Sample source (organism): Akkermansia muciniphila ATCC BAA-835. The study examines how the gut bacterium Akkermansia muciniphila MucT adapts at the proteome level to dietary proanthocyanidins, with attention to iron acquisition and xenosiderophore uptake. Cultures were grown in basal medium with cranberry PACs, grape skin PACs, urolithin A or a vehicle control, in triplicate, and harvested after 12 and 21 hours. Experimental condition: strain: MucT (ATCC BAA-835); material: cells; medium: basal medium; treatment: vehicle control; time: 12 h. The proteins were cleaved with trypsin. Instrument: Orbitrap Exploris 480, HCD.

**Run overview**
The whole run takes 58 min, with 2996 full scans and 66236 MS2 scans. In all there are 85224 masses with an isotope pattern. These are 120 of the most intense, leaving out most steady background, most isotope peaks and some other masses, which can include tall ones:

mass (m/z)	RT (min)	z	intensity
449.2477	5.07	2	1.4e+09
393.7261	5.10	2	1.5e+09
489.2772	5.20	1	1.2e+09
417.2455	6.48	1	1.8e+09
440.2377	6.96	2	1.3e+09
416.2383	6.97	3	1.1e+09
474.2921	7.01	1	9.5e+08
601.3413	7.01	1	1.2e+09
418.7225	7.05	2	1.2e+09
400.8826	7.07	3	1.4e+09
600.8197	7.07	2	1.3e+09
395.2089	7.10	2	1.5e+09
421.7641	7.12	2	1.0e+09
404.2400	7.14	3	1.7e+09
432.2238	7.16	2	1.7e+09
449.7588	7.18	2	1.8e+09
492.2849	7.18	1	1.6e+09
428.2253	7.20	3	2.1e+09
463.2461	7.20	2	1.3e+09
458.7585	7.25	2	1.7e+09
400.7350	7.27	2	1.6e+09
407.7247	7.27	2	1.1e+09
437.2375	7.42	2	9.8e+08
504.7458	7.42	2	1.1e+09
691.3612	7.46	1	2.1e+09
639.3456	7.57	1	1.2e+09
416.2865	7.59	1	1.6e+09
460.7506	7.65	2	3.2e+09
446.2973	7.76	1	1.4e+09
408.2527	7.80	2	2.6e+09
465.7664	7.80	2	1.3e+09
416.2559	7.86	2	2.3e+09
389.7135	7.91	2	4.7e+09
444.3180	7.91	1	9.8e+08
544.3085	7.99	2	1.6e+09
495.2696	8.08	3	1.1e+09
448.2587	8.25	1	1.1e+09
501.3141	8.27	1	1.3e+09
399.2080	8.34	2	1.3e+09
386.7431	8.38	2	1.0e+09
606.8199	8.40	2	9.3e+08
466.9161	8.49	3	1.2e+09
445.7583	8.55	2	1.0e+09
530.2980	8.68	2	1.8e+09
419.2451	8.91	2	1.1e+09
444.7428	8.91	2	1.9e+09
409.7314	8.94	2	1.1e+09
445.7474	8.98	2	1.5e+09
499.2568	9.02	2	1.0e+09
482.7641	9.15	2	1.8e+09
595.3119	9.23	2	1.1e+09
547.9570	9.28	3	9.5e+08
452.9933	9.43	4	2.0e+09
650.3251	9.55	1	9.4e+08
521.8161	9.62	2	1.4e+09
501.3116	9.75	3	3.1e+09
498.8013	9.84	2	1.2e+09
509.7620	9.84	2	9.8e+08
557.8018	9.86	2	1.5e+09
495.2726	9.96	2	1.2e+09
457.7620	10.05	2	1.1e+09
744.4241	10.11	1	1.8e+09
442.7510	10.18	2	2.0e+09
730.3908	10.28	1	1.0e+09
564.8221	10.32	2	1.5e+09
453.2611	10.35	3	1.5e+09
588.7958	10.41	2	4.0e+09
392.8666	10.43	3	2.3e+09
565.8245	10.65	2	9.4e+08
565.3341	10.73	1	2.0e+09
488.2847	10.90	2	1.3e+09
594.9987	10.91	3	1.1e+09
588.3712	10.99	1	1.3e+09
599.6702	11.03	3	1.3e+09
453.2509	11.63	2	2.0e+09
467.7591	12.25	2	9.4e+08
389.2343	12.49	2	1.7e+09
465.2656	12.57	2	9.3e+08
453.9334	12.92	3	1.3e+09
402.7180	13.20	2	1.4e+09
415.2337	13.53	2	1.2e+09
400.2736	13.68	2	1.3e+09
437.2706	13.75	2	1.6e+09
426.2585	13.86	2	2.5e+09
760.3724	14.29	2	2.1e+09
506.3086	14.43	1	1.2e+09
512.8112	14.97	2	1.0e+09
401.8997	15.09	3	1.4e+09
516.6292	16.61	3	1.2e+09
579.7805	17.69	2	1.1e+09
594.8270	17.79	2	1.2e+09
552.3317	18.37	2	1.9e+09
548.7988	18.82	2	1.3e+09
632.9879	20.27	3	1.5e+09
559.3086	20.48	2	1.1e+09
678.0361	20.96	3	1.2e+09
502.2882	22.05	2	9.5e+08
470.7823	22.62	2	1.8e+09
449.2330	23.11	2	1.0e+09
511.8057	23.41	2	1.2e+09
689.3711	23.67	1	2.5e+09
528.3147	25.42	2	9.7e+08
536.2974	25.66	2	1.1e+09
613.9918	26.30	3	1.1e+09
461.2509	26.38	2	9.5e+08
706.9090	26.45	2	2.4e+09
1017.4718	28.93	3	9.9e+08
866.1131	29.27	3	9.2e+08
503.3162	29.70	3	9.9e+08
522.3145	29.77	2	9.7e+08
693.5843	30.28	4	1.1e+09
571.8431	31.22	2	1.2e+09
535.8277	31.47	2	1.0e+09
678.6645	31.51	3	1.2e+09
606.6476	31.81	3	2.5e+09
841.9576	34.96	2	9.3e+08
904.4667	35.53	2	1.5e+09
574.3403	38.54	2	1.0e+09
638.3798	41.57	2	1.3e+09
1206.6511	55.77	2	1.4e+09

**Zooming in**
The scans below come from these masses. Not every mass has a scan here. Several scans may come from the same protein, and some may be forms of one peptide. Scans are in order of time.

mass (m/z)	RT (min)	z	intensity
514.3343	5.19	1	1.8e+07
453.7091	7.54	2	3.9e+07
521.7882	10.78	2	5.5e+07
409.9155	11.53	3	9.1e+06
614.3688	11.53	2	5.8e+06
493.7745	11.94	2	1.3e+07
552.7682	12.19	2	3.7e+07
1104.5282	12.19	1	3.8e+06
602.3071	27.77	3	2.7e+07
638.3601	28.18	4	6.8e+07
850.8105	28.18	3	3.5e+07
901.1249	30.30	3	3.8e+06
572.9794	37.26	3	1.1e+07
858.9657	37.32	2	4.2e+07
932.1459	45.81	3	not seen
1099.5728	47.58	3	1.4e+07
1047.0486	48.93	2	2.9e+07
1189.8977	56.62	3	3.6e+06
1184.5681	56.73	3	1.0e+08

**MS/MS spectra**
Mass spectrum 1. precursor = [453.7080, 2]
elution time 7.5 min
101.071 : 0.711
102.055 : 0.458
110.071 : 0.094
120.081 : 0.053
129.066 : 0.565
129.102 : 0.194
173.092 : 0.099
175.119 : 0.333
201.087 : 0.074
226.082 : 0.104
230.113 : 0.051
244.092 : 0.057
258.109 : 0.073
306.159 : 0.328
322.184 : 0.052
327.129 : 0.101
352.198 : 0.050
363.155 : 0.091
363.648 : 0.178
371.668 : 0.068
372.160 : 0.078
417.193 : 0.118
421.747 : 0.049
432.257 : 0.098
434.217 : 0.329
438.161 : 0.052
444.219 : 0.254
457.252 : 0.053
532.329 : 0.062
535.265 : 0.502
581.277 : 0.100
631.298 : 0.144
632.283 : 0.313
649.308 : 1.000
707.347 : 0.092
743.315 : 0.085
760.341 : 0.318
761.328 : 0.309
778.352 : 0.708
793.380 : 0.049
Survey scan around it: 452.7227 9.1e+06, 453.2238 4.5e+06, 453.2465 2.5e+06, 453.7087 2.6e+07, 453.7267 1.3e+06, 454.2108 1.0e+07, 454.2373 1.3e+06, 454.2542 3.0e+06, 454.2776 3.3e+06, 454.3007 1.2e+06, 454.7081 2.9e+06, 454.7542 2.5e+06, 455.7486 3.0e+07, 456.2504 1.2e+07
Assignments:
175.12,y1
306.16,y2
434.22,y3
535.27,y4
649.31,y5
778.35,y6
129.07,b2
258.11,b3
417.19,y3-17
631.30,y5-18
632.28,y5-17
760.34,y6-18
761.33,y6-17
101.07,a2
230.11,a3
173.09,AE-28 internal
201.09,AE internal
226.08,EN-18 internal
244.09,EN internal
102.06,immonium E
Candidates, best first:
1) GAENTQMR 99%

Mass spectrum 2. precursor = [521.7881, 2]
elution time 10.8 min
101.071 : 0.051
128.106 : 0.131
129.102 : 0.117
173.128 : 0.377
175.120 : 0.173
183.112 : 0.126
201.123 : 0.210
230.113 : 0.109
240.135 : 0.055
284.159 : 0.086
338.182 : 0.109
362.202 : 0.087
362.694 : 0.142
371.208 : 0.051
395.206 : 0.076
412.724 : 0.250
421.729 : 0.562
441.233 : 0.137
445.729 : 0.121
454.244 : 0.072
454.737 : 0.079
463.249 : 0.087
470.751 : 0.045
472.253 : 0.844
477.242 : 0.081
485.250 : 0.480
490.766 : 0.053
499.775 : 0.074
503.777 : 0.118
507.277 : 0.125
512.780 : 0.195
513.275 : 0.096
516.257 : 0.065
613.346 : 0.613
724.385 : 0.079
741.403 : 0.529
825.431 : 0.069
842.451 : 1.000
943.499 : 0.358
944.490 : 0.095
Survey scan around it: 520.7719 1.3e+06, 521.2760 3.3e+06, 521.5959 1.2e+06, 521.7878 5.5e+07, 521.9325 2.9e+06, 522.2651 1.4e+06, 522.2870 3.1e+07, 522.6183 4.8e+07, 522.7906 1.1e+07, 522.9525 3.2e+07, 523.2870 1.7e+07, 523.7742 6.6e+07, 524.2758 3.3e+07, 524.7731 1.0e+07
Assignments:
175.12,y1
338.18,y2
485.25,y3
613.35,y4
741.40,y5
371.21,y5^2
842.45,y6
421.73,y6^2
943.50,y7
472.25,y7^2
201.12,b2
362.69,y5-17^2
825.43,y6-17
412.72,y6-18^2
463.25,y7-18^2
183.11,b2-18
284.16,b3-18
173.13,a2
512.78,precursor-18^2
513.28,precursor-17^2
230.11,TQ internal
101.07,immonium Q
Candidates, best first:
1) VTTQKFYR 99%

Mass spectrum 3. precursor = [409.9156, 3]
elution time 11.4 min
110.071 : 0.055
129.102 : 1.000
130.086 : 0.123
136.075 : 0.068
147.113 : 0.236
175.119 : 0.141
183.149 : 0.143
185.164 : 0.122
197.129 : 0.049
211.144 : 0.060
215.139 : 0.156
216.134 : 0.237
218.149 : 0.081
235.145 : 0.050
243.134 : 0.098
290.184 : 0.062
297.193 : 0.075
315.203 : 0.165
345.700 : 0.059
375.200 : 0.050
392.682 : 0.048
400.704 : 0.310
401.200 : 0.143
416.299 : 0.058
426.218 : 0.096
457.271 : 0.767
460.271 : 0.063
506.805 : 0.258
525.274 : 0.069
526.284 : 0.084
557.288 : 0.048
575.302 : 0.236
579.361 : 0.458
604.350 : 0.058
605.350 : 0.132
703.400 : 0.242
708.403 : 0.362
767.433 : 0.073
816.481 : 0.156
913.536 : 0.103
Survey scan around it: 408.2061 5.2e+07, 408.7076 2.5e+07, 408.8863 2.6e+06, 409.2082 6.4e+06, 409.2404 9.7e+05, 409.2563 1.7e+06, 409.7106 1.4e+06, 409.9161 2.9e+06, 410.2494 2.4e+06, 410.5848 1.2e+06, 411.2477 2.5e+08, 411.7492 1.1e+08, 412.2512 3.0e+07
Assignments:
147.11,y1
218.15,y2
575.30,y5
703.40,y6
816.48,y7
913.54,y8
457.27,y8^2
506.81,y9^2
216.13,b2
315.20,b3
129.10,y1-18
130.09,y1-17
557.29,y5-18
297.19,b3-18
183.15,PL-28 internal
197.13,VP internal
211.14,PL internal
215.14,EL-28 internal
243.13,EL internal
Candidates, best first:
1) SKVPLKDELAK 99%

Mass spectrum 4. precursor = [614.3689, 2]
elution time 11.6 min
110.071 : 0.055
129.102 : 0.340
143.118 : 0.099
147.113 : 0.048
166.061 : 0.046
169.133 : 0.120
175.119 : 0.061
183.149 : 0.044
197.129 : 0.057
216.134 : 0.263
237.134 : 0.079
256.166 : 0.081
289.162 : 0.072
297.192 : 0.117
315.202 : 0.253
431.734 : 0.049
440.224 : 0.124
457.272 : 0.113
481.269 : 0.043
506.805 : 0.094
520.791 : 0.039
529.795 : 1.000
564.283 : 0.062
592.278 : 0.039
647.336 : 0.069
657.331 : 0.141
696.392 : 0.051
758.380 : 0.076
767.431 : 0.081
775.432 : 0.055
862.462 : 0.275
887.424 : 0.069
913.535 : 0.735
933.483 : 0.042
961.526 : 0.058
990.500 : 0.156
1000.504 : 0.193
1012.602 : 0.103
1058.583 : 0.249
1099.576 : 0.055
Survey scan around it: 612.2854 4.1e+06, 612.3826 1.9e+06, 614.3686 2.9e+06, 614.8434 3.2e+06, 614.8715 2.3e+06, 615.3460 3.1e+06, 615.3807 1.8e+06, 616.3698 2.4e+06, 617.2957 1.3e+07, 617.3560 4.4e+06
Same neutral mass as scan 3, in a different charge state and at about the same time. Shared peaks include that scan's b2, b3, y1, y8, y8^2 and y9^2.
Assignments:
147.11,y1
913.54,y8
457.27,y8^2
1012.60,y9
506.81,y9^2
216.13,b2
315.20,b3
129.10,y1-18
297.19,b3-18
696.39,PLKDEL internal
Candidates, best first:
1) SKVPLKDELAK 90%
Apparently also in the isolation window: AVPVSKETIER (2+), giving y1 175.12, y5 647.34, y6 775.43, y7 862.46, y8 961.53, y9 1058.58

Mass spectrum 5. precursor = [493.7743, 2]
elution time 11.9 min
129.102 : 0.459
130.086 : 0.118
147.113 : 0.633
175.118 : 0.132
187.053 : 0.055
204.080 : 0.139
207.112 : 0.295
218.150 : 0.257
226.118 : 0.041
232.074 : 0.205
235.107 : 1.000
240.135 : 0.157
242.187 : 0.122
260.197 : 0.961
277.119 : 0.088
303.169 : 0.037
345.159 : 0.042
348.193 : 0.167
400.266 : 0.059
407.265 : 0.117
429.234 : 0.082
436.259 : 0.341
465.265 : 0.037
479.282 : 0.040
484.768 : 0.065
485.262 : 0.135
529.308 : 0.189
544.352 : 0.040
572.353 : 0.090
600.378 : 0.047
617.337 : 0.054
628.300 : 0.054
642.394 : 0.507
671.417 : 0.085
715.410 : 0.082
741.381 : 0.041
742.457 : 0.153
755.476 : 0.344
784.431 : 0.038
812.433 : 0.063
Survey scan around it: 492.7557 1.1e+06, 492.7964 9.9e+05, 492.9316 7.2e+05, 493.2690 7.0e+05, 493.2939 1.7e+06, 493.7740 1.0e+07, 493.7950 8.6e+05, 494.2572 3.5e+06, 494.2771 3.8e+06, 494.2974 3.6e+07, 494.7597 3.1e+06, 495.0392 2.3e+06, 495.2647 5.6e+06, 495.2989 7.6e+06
Assignments:
175.12,y1
600.38,y5
715.41,y6
436.26,y7^2
628.30,b5
741.38,b6
812.43,b7
784.43,a7
484.77,precursor-18^2
485.26,precursor-17^2
Candidates, best first:
1) DRDLQIAR 90%

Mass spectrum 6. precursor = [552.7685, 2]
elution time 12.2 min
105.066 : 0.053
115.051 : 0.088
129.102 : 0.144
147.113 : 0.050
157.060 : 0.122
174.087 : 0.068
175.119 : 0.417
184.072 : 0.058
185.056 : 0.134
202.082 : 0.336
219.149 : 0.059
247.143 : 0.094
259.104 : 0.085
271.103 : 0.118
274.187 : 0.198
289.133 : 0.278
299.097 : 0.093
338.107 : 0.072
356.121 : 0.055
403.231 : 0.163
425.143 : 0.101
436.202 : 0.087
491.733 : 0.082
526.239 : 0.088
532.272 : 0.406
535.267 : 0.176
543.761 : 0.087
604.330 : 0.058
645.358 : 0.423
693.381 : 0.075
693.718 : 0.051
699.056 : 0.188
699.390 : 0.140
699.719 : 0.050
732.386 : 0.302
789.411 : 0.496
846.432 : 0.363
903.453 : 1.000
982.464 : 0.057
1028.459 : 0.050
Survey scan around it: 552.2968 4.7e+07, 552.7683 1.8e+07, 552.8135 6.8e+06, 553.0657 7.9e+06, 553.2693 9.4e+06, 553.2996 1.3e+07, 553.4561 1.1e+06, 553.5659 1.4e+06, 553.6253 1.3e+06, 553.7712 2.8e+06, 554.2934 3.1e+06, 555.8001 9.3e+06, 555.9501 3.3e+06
Assignments:
175.12,y1
274.19,y2
403.23,y3
532.27,y4
645.36,y5
732.39,y6
789.41,y7
846.43,y8
903.45,y9
202.08,b2
259.10,b3
184.07,b2-18
185.06,b2-17
299.10,b4-17
356.12,b5-17
174.09,a2
543.76,precursor-18^2
115.05,GG internal
Candidates, best first:
1) SNGGGSLEEVR 99%

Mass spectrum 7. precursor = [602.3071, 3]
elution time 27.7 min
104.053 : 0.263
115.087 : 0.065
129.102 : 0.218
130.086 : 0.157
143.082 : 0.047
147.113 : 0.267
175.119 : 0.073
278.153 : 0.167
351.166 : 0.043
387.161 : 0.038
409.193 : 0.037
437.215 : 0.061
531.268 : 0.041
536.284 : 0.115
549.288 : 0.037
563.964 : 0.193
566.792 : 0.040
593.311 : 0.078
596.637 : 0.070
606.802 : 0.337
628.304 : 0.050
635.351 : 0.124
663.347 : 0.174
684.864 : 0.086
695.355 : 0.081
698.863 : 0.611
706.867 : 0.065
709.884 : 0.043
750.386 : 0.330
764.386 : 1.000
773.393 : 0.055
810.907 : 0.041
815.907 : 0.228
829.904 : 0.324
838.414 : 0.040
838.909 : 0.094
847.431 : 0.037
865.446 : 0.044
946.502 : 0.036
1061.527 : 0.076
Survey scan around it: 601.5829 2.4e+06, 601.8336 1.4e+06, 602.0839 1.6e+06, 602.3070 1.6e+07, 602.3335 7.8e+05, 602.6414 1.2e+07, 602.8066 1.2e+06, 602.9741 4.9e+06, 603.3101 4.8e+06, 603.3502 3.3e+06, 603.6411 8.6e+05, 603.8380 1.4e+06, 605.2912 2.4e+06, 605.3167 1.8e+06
Assignments:
147.11,y1
278.15,y2
409.19,y3
593.31,y5
709.88,y12^2
563.96,y14^3
387.16,b3
628.30,b5
549.29,b9^2
606.80,b10^2
663.35,b11^2
698.86,b12^2
764.39,b13^2
829.90,b14^2
129.10,y1-18
130.09,y1-17
104.05,immonium M
Candidates, best first:
1) DRDLQIAREDIAMMK 99%

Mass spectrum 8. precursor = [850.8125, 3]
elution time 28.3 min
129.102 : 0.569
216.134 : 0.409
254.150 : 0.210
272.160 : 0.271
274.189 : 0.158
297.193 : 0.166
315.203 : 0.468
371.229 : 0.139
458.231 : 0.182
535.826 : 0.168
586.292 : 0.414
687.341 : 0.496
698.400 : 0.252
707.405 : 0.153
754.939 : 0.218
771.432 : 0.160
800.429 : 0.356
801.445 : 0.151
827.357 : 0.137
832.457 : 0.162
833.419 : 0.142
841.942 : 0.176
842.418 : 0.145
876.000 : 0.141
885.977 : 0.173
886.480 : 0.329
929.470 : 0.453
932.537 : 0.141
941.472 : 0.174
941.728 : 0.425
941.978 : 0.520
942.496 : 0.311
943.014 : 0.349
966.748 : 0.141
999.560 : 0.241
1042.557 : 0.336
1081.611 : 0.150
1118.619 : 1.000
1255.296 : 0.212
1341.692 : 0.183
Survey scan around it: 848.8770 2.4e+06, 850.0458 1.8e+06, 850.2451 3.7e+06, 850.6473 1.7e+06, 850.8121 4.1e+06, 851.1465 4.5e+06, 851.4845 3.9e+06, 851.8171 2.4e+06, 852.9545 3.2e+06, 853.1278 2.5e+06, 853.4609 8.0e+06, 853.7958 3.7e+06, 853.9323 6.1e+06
Relative to scan 3, this peptide measures about 1322.69 Da heavier. Recurring here: scan 3's b2 and b3. Shifted by that mass, divided by the ion's charge: that scan's y8^2 to 1118.62 (y21^2 here).
Assignments:
458.23,y4
586.29,y6
687.34,y7
800.43,y8
929.47,y9
1042.56,y10
1341.69,y13
1118.62,y21^2
216.13,b2
315.20,b3
1081.61,b10
698.40,b13^2
754.94,b14^2
876.00,b16^2
932.54,b17^2
297.19,b3-18
254.15,LTG-18 internal
272.16,LTG internal
Candidates, best first:
1) SKVPLKDELAKGEIIELTGAPEGR 90%

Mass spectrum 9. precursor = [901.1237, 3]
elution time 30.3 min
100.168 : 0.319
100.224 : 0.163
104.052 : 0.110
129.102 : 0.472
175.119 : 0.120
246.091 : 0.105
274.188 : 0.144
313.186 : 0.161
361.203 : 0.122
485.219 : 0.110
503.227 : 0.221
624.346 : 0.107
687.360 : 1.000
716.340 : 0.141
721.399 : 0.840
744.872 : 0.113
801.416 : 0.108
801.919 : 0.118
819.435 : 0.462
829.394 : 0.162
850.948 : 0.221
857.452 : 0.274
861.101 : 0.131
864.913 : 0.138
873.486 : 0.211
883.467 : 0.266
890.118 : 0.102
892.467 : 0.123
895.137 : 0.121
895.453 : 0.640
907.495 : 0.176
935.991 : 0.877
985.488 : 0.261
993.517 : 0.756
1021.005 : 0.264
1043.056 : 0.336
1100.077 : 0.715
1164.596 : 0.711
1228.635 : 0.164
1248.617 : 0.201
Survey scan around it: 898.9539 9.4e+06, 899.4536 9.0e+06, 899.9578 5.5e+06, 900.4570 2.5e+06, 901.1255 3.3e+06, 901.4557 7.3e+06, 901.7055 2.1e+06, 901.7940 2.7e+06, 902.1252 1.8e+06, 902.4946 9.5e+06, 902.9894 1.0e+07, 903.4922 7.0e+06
Assignments:
175.12,y1
274.19,y2
687.36,y13^2
744.87,y14^2
801.42,y15^2
850.95,y16^2
907.50,y17^2
935.99,y18^2
993.52,y19^2
1043.06,y20^2
1100.08,y21^2
1164.60,y22^2
1228.64,y23^2
819.44,y23^3
246.09,b2
503.23,b4
716.34,b6
985.49,b19^2
829.39,y8-17
485.22,b4-18
895.45,precursor-17^3
104.05,immonium M
801.92,y15^2 M+1
Candidates, best first:
1) MNKENVDGLVIDLRSNGGGSLEEVR 99%

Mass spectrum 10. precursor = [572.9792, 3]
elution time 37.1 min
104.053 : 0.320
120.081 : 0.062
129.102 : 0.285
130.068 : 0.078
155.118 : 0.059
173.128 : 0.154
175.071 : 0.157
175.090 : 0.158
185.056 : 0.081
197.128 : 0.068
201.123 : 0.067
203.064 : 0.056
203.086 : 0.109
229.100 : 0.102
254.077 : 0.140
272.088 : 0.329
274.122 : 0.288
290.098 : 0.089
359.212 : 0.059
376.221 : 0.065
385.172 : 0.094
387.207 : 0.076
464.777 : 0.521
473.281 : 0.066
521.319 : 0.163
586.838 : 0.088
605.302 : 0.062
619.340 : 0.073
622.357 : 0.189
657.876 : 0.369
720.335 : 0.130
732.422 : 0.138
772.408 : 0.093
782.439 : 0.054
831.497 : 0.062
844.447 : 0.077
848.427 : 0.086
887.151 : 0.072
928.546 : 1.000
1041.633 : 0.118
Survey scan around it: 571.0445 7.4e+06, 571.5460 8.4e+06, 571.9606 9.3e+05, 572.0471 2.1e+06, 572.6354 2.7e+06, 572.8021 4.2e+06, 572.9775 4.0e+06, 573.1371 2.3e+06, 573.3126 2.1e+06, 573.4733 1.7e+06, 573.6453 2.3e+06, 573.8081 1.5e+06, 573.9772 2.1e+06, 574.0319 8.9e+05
Assignments:
376.22,y4
619.34,y6
732.42,y7
831.50,y8
928.55,y9
464.78,y9^2
1041.63,y10
521.32,y10^2
586.84,y11^2
622.36,y12^2
657.88,y13^2
203.06,b2
290.10,b3
129.10,y1-18
201.12,y2-17
185.06,b2-18
272.09,b3-18
385.17,b4-18
175.07,a2
175.09,AM-28 internal
197.13,PV internal
203.09,AM internal
274.12,AAM internal
387.21,IAAM internal
104.05,immonium M
Candidates, best first:
1) DSSIAAMLPVLKDASAK 99%

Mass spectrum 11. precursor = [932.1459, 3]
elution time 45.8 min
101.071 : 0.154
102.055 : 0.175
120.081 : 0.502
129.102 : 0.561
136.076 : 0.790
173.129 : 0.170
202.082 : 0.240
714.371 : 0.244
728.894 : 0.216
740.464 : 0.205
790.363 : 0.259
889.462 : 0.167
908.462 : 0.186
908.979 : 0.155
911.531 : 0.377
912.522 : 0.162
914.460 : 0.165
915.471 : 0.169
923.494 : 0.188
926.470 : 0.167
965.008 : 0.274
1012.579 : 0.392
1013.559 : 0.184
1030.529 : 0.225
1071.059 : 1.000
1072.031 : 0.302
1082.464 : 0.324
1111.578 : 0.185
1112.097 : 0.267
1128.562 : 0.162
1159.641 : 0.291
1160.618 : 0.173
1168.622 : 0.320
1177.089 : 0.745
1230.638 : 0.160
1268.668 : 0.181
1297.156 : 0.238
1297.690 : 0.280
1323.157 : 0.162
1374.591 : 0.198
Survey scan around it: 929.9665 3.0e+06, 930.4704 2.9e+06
Assignments:
740.46,y7
911.53,y9
1012.58,y10
1159.64,y11
1111.58,y20^2
1268.67,y24^2
1297.16,y25^2
202.08,b2
129.10,y1-18
926.47,precursor-17^3
101.07,immonium Q
102.06,immonium E
120.08,immonium F
Candidates, best first:
1) SNGGGSLEEVRLMTGFFTGNGPVVQIK 90%

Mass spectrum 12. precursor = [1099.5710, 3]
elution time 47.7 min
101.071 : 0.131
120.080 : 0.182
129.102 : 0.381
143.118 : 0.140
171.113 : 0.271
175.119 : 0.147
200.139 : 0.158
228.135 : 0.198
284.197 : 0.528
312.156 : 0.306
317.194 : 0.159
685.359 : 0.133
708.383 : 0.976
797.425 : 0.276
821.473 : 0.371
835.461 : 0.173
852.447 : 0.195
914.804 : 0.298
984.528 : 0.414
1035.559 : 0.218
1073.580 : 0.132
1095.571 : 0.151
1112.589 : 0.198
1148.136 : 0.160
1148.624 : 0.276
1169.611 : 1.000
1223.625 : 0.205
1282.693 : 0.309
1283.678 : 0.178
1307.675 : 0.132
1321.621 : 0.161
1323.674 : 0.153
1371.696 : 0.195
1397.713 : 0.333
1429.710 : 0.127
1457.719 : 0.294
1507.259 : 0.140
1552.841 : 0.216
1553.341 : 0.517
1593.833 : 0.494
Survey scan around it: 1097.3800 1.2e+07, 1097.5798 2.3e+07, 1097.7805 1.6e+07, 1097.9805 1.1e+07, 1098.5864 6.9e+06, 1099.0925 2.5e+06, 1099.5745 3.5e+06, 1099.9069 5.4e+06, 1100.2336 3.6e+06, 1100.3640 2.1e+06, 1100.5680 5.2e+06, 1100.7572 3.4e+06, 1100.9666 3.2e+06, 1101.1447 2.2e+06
Assignments:
175.12,y1
317.19,y3
708.38,y6
821.47,y7
984.53,y8
1112.59,y9
1169.61,y10
1282.69,y11
1397.71,y12
1593.83,y14
797.43,y14^2
1371.70,y25^2
1457.72,y27^2
1507.26,y28^2
171.11,b2
284.20,b3
1095.57,y9-17
143.12,a2
200.14,VQ-28 internal
228.14,VQ internal
312.16,PVD internal
101.07,immonium Q
120.08,immonium F
Candidates, best first:
1) AVIVGDESTFGKGSVQQPVDIGQYLPFFAAR 90%

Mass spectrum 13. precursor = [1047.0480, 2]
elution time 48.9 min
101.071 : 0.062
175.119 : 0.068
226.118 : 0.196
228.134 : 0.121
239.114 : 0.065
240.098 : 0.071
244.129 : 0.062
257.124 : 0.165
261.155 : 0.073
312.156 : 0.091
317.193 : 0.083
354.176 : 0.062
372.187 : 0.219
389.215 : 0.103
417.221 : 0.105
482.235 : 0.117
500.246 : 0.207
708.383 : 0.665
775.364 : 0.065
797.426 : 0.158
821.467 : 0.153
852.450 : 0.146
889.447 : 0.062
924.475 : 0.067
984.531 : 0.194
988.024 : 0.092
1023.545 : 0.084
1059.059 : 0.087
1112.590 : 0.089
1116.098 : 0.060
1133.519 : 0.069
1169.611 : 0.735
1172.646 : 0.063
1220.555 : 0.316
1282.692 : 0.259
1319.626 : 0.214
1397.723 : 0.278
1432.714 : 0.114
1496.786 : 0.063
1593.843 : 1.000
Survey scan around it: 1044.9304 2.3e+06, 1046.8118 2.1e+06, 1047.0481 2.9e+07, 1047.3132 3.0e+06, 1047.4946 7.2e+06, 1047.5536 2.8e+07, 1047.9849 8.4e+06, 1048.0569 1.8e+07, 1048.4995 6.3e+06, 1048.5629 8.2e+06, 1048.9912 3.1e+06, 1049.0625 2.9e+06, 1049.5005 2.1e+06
Against scan 12, this peptide measures about 1203.61 Da lighter. Shared peaks include scan 12's y7, y8, y9, y10, y11, y12, y14 and y14^2.
Assignments:
175.12,y1
317.19,y3
708.38,y6
821.47,y7
984.53,y8
1112.59,y9
1169.61,y10
1282.69,y11
1397.72,y12
1496.79,y13
1593.84,y14
797.43,y14^2
244.13,b3
372.19,b4
500.25,b5
924.48,b9
852.45,y15-18^2
226.12,b3-18
354.18,b4-18
482.24,b5-18
228.13,VQ internal
257.12,QQ internal
312.16,PVD internal
101.07,immonium Q
Candidates, best first:
1) GSVQQPVDIGQYLPFFAAR 99%
Apparently also in the isolation window: AEDAFQLVSDELMLDGNAR (2+), giving y4 417.22, b7 775.36, y10 1133.52, y11 1220.56, y12 1319.63, y13 1432.71

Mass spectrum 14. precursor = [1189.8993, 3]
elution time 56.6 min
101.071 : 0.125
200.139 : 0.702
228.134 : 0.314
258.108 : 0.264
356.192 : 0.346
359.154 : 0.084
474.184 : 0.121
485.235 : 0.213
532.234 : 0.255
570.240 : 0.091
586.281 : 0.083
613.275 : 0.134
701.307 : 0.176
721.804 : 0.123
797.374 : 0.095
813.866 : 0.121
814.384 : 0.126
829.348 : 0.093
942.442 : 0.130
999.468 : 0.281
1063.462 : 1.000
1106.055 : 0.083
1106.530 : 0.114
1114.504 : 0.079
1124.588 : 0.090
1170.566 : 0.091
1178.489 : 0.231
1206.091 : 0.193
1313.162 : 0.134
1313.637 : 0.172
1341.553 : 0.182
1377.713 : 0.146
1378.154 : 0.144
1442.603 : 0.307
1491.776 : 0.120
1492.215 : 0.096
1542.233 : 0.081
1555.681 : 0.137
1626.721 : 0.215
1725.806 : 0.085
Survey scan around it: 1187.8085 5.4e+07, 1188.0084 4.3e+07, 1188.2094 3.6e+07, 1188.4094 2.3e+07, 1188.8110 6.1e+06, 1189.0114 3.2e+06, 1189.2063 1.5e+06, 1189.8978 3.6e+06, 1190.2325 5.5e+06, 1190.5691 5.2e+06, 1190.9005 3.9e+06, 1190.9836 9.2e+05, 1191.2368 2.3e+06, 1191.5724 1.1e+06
Assignments:
613.28,y5
829.35,y7
1063.46,y9
532.23,y9^2
1178.49,y10
1341.55,y11
1442.60,y12
721.80,y12^2
1555.68,y13
1626.72,y14
813.87,y14^2
1725.81,y15
942.44,y17^2
1106.06,y20^2
1170.57,y21^2
1206.09,y22^2
1542.23,y28^2
228.13,b2
356.19,b3
485.24,b4
586.28,b5
701.31,b6
814.38,b7
999.47,y9-64
797.37,b7-17
200.14,a2
258.11,QE internal
359.15,QET internal
474.18,QETD internal
101.07,immonium Q
Candidates, best first:
1) NIQETDLEDVAETLLSAVALTYDPHTDYM(ox)GAR 99%

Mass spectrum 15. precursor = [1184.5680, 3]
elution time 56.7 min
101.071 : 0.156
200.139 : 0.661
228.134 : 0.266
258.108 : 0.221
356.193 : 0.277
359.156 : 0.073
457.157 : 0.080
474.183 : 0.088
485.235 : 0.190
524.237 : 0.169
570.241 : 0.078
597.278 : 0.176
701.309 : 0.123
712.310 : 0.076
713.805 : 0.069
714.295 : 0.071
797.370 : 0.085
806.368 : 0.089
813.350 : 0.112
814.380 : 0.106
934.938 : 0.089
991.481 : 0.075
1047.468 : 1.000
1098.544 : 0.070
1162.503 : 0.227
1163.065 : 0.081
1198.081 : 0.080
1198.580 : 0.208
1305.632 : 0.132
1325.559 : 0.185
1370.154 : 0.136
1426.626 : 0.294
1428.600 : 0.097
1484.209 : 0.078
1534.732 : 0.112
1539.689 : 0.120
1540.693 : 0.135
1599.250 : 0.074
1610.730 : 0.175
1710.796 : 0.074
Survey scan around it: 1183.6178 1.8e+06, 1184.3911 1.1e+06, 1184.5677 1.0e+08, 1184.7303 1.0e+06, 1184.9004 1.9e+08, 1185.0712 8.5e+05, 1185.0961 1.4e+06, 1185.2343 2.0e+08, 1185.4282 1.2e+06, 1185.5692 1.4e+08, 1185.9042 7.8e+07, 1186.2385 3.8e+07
Against scan 14, this peptide measures about 15.99 Da lighter. Recurring here: scan 14's b2, b3, b4 and b6. Moved by the same mass, divided by the ion's charge: that scan's y5 to 597.28, y7 to 813.35, y9 to 1047.47, y9^2 to 524.24, y10 to 1162.50.
Assignments:
597.28,y5
712.31,y6
813.35,y7
1047.47,y9
524.24,y9^2
1162.50,y10
1325.56,y11
713.81,y12^2
1539.69,y13
1610.73,y14
1198.08,y22^2
228.13,b2
356.19,b3
485.24,b4
701.31,b6
1710.80,y31-17^2
797.37,b7-17
200.14,a2
258.11,QE internal
359.16,QET internal
474.18,QETD internal
101.07,immonium Q
1198.58,y22^2 M+1
1540.69,y13 M+1
Candidates, best first:
1) NIQETDLEDVAETLLSAVALTYDPHTDYMGAR 90%

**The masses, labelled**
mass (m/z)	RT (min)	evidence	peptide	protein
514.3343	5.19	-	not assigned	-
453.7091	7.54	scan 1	GAENTQMR	Carboxyl-terminal protease (B2UM07)
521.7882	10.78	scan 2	VTTQKFYR	Carboxyl-terminal protease (B2UM07)
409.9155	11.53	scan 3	SKVPLKDELAK	Carboxyl-terminal protease (B2UM07)
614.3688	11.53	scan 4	SKVPLKDELAK	Carboxyl-terminal protease (B2UM07)
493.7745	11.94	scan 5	DRDLQIAR	Carboxyl-terminal protease (B2UM07)
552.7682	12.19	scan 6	SNGGGSLEEVR	Carboxyl-terminal protease (B2UM07)
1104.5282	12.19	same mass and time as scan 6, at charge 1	SNGGGSLEEVR	Carboxyl-terminal protease (B2UM07)
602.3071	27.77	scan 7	DRDLQIAREDIAMMK	Carboxyl-terminal protease (B2UM07)
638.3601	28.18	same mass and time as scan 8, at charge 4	SKVPLKDELAKGEIIELTGAPEGR	Carboxyl-terminal protease (B2UM07)
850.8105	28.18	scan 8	SKVPLKDELAKGEIIELTGAPEGR	Carboxyl-terminal protease (B2UM07)
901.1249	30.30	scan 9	MNKENVDGLVIDLRSNGGGSLEEVR	Carboxyl-terminal protease (B2UM07)
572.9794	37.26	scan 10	DSSIAAMLPVLKDASAK	Carboxyl-terminal protease (B2UM07)
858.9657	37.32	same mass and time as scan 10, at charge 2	DSSIAAMLPVLKDASAK	Carboxyl-terminal protease (B2UM07)
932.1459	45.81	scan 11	SNGGGSLEEVRLMTGFFTGNGPVVQIK	Carboxyl-terminal protease (B2UM07)
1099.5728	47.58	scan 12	AVIVGDESTFGKGSVQQPVDIGQYLPFFAAR	Carboxyl-terminal protease (B2UM07)
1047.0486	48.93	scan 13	GSVQQPVDIGQYLPFFAAR	Carboxyl-terminal protease (B2UM07)
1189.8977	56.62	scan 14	NIQETDLEDVAETLLSAVALTYDPHTDYM(ox)GAR	Carboxyl-terminal protease (B2UM07)
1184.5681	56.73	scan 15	NIQETDLEDVAETLLSAVALTYDPHTDYMGAR	Carboxyl-terminal protease (B2UM07)

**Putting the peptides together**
- Scans 1, 2, 3, 4, 5, 6, 7, 8, 9, 10, 11, 12, 13, 14 and 15: 13 peptides of Carboxyl-terminal protease (Amuc_1631, B2UM07). These scans cover residues 221-252, 331-338, 358-381, 414-454, 501-531, 539-546, 595-611 and 616-630 of its 748 residues.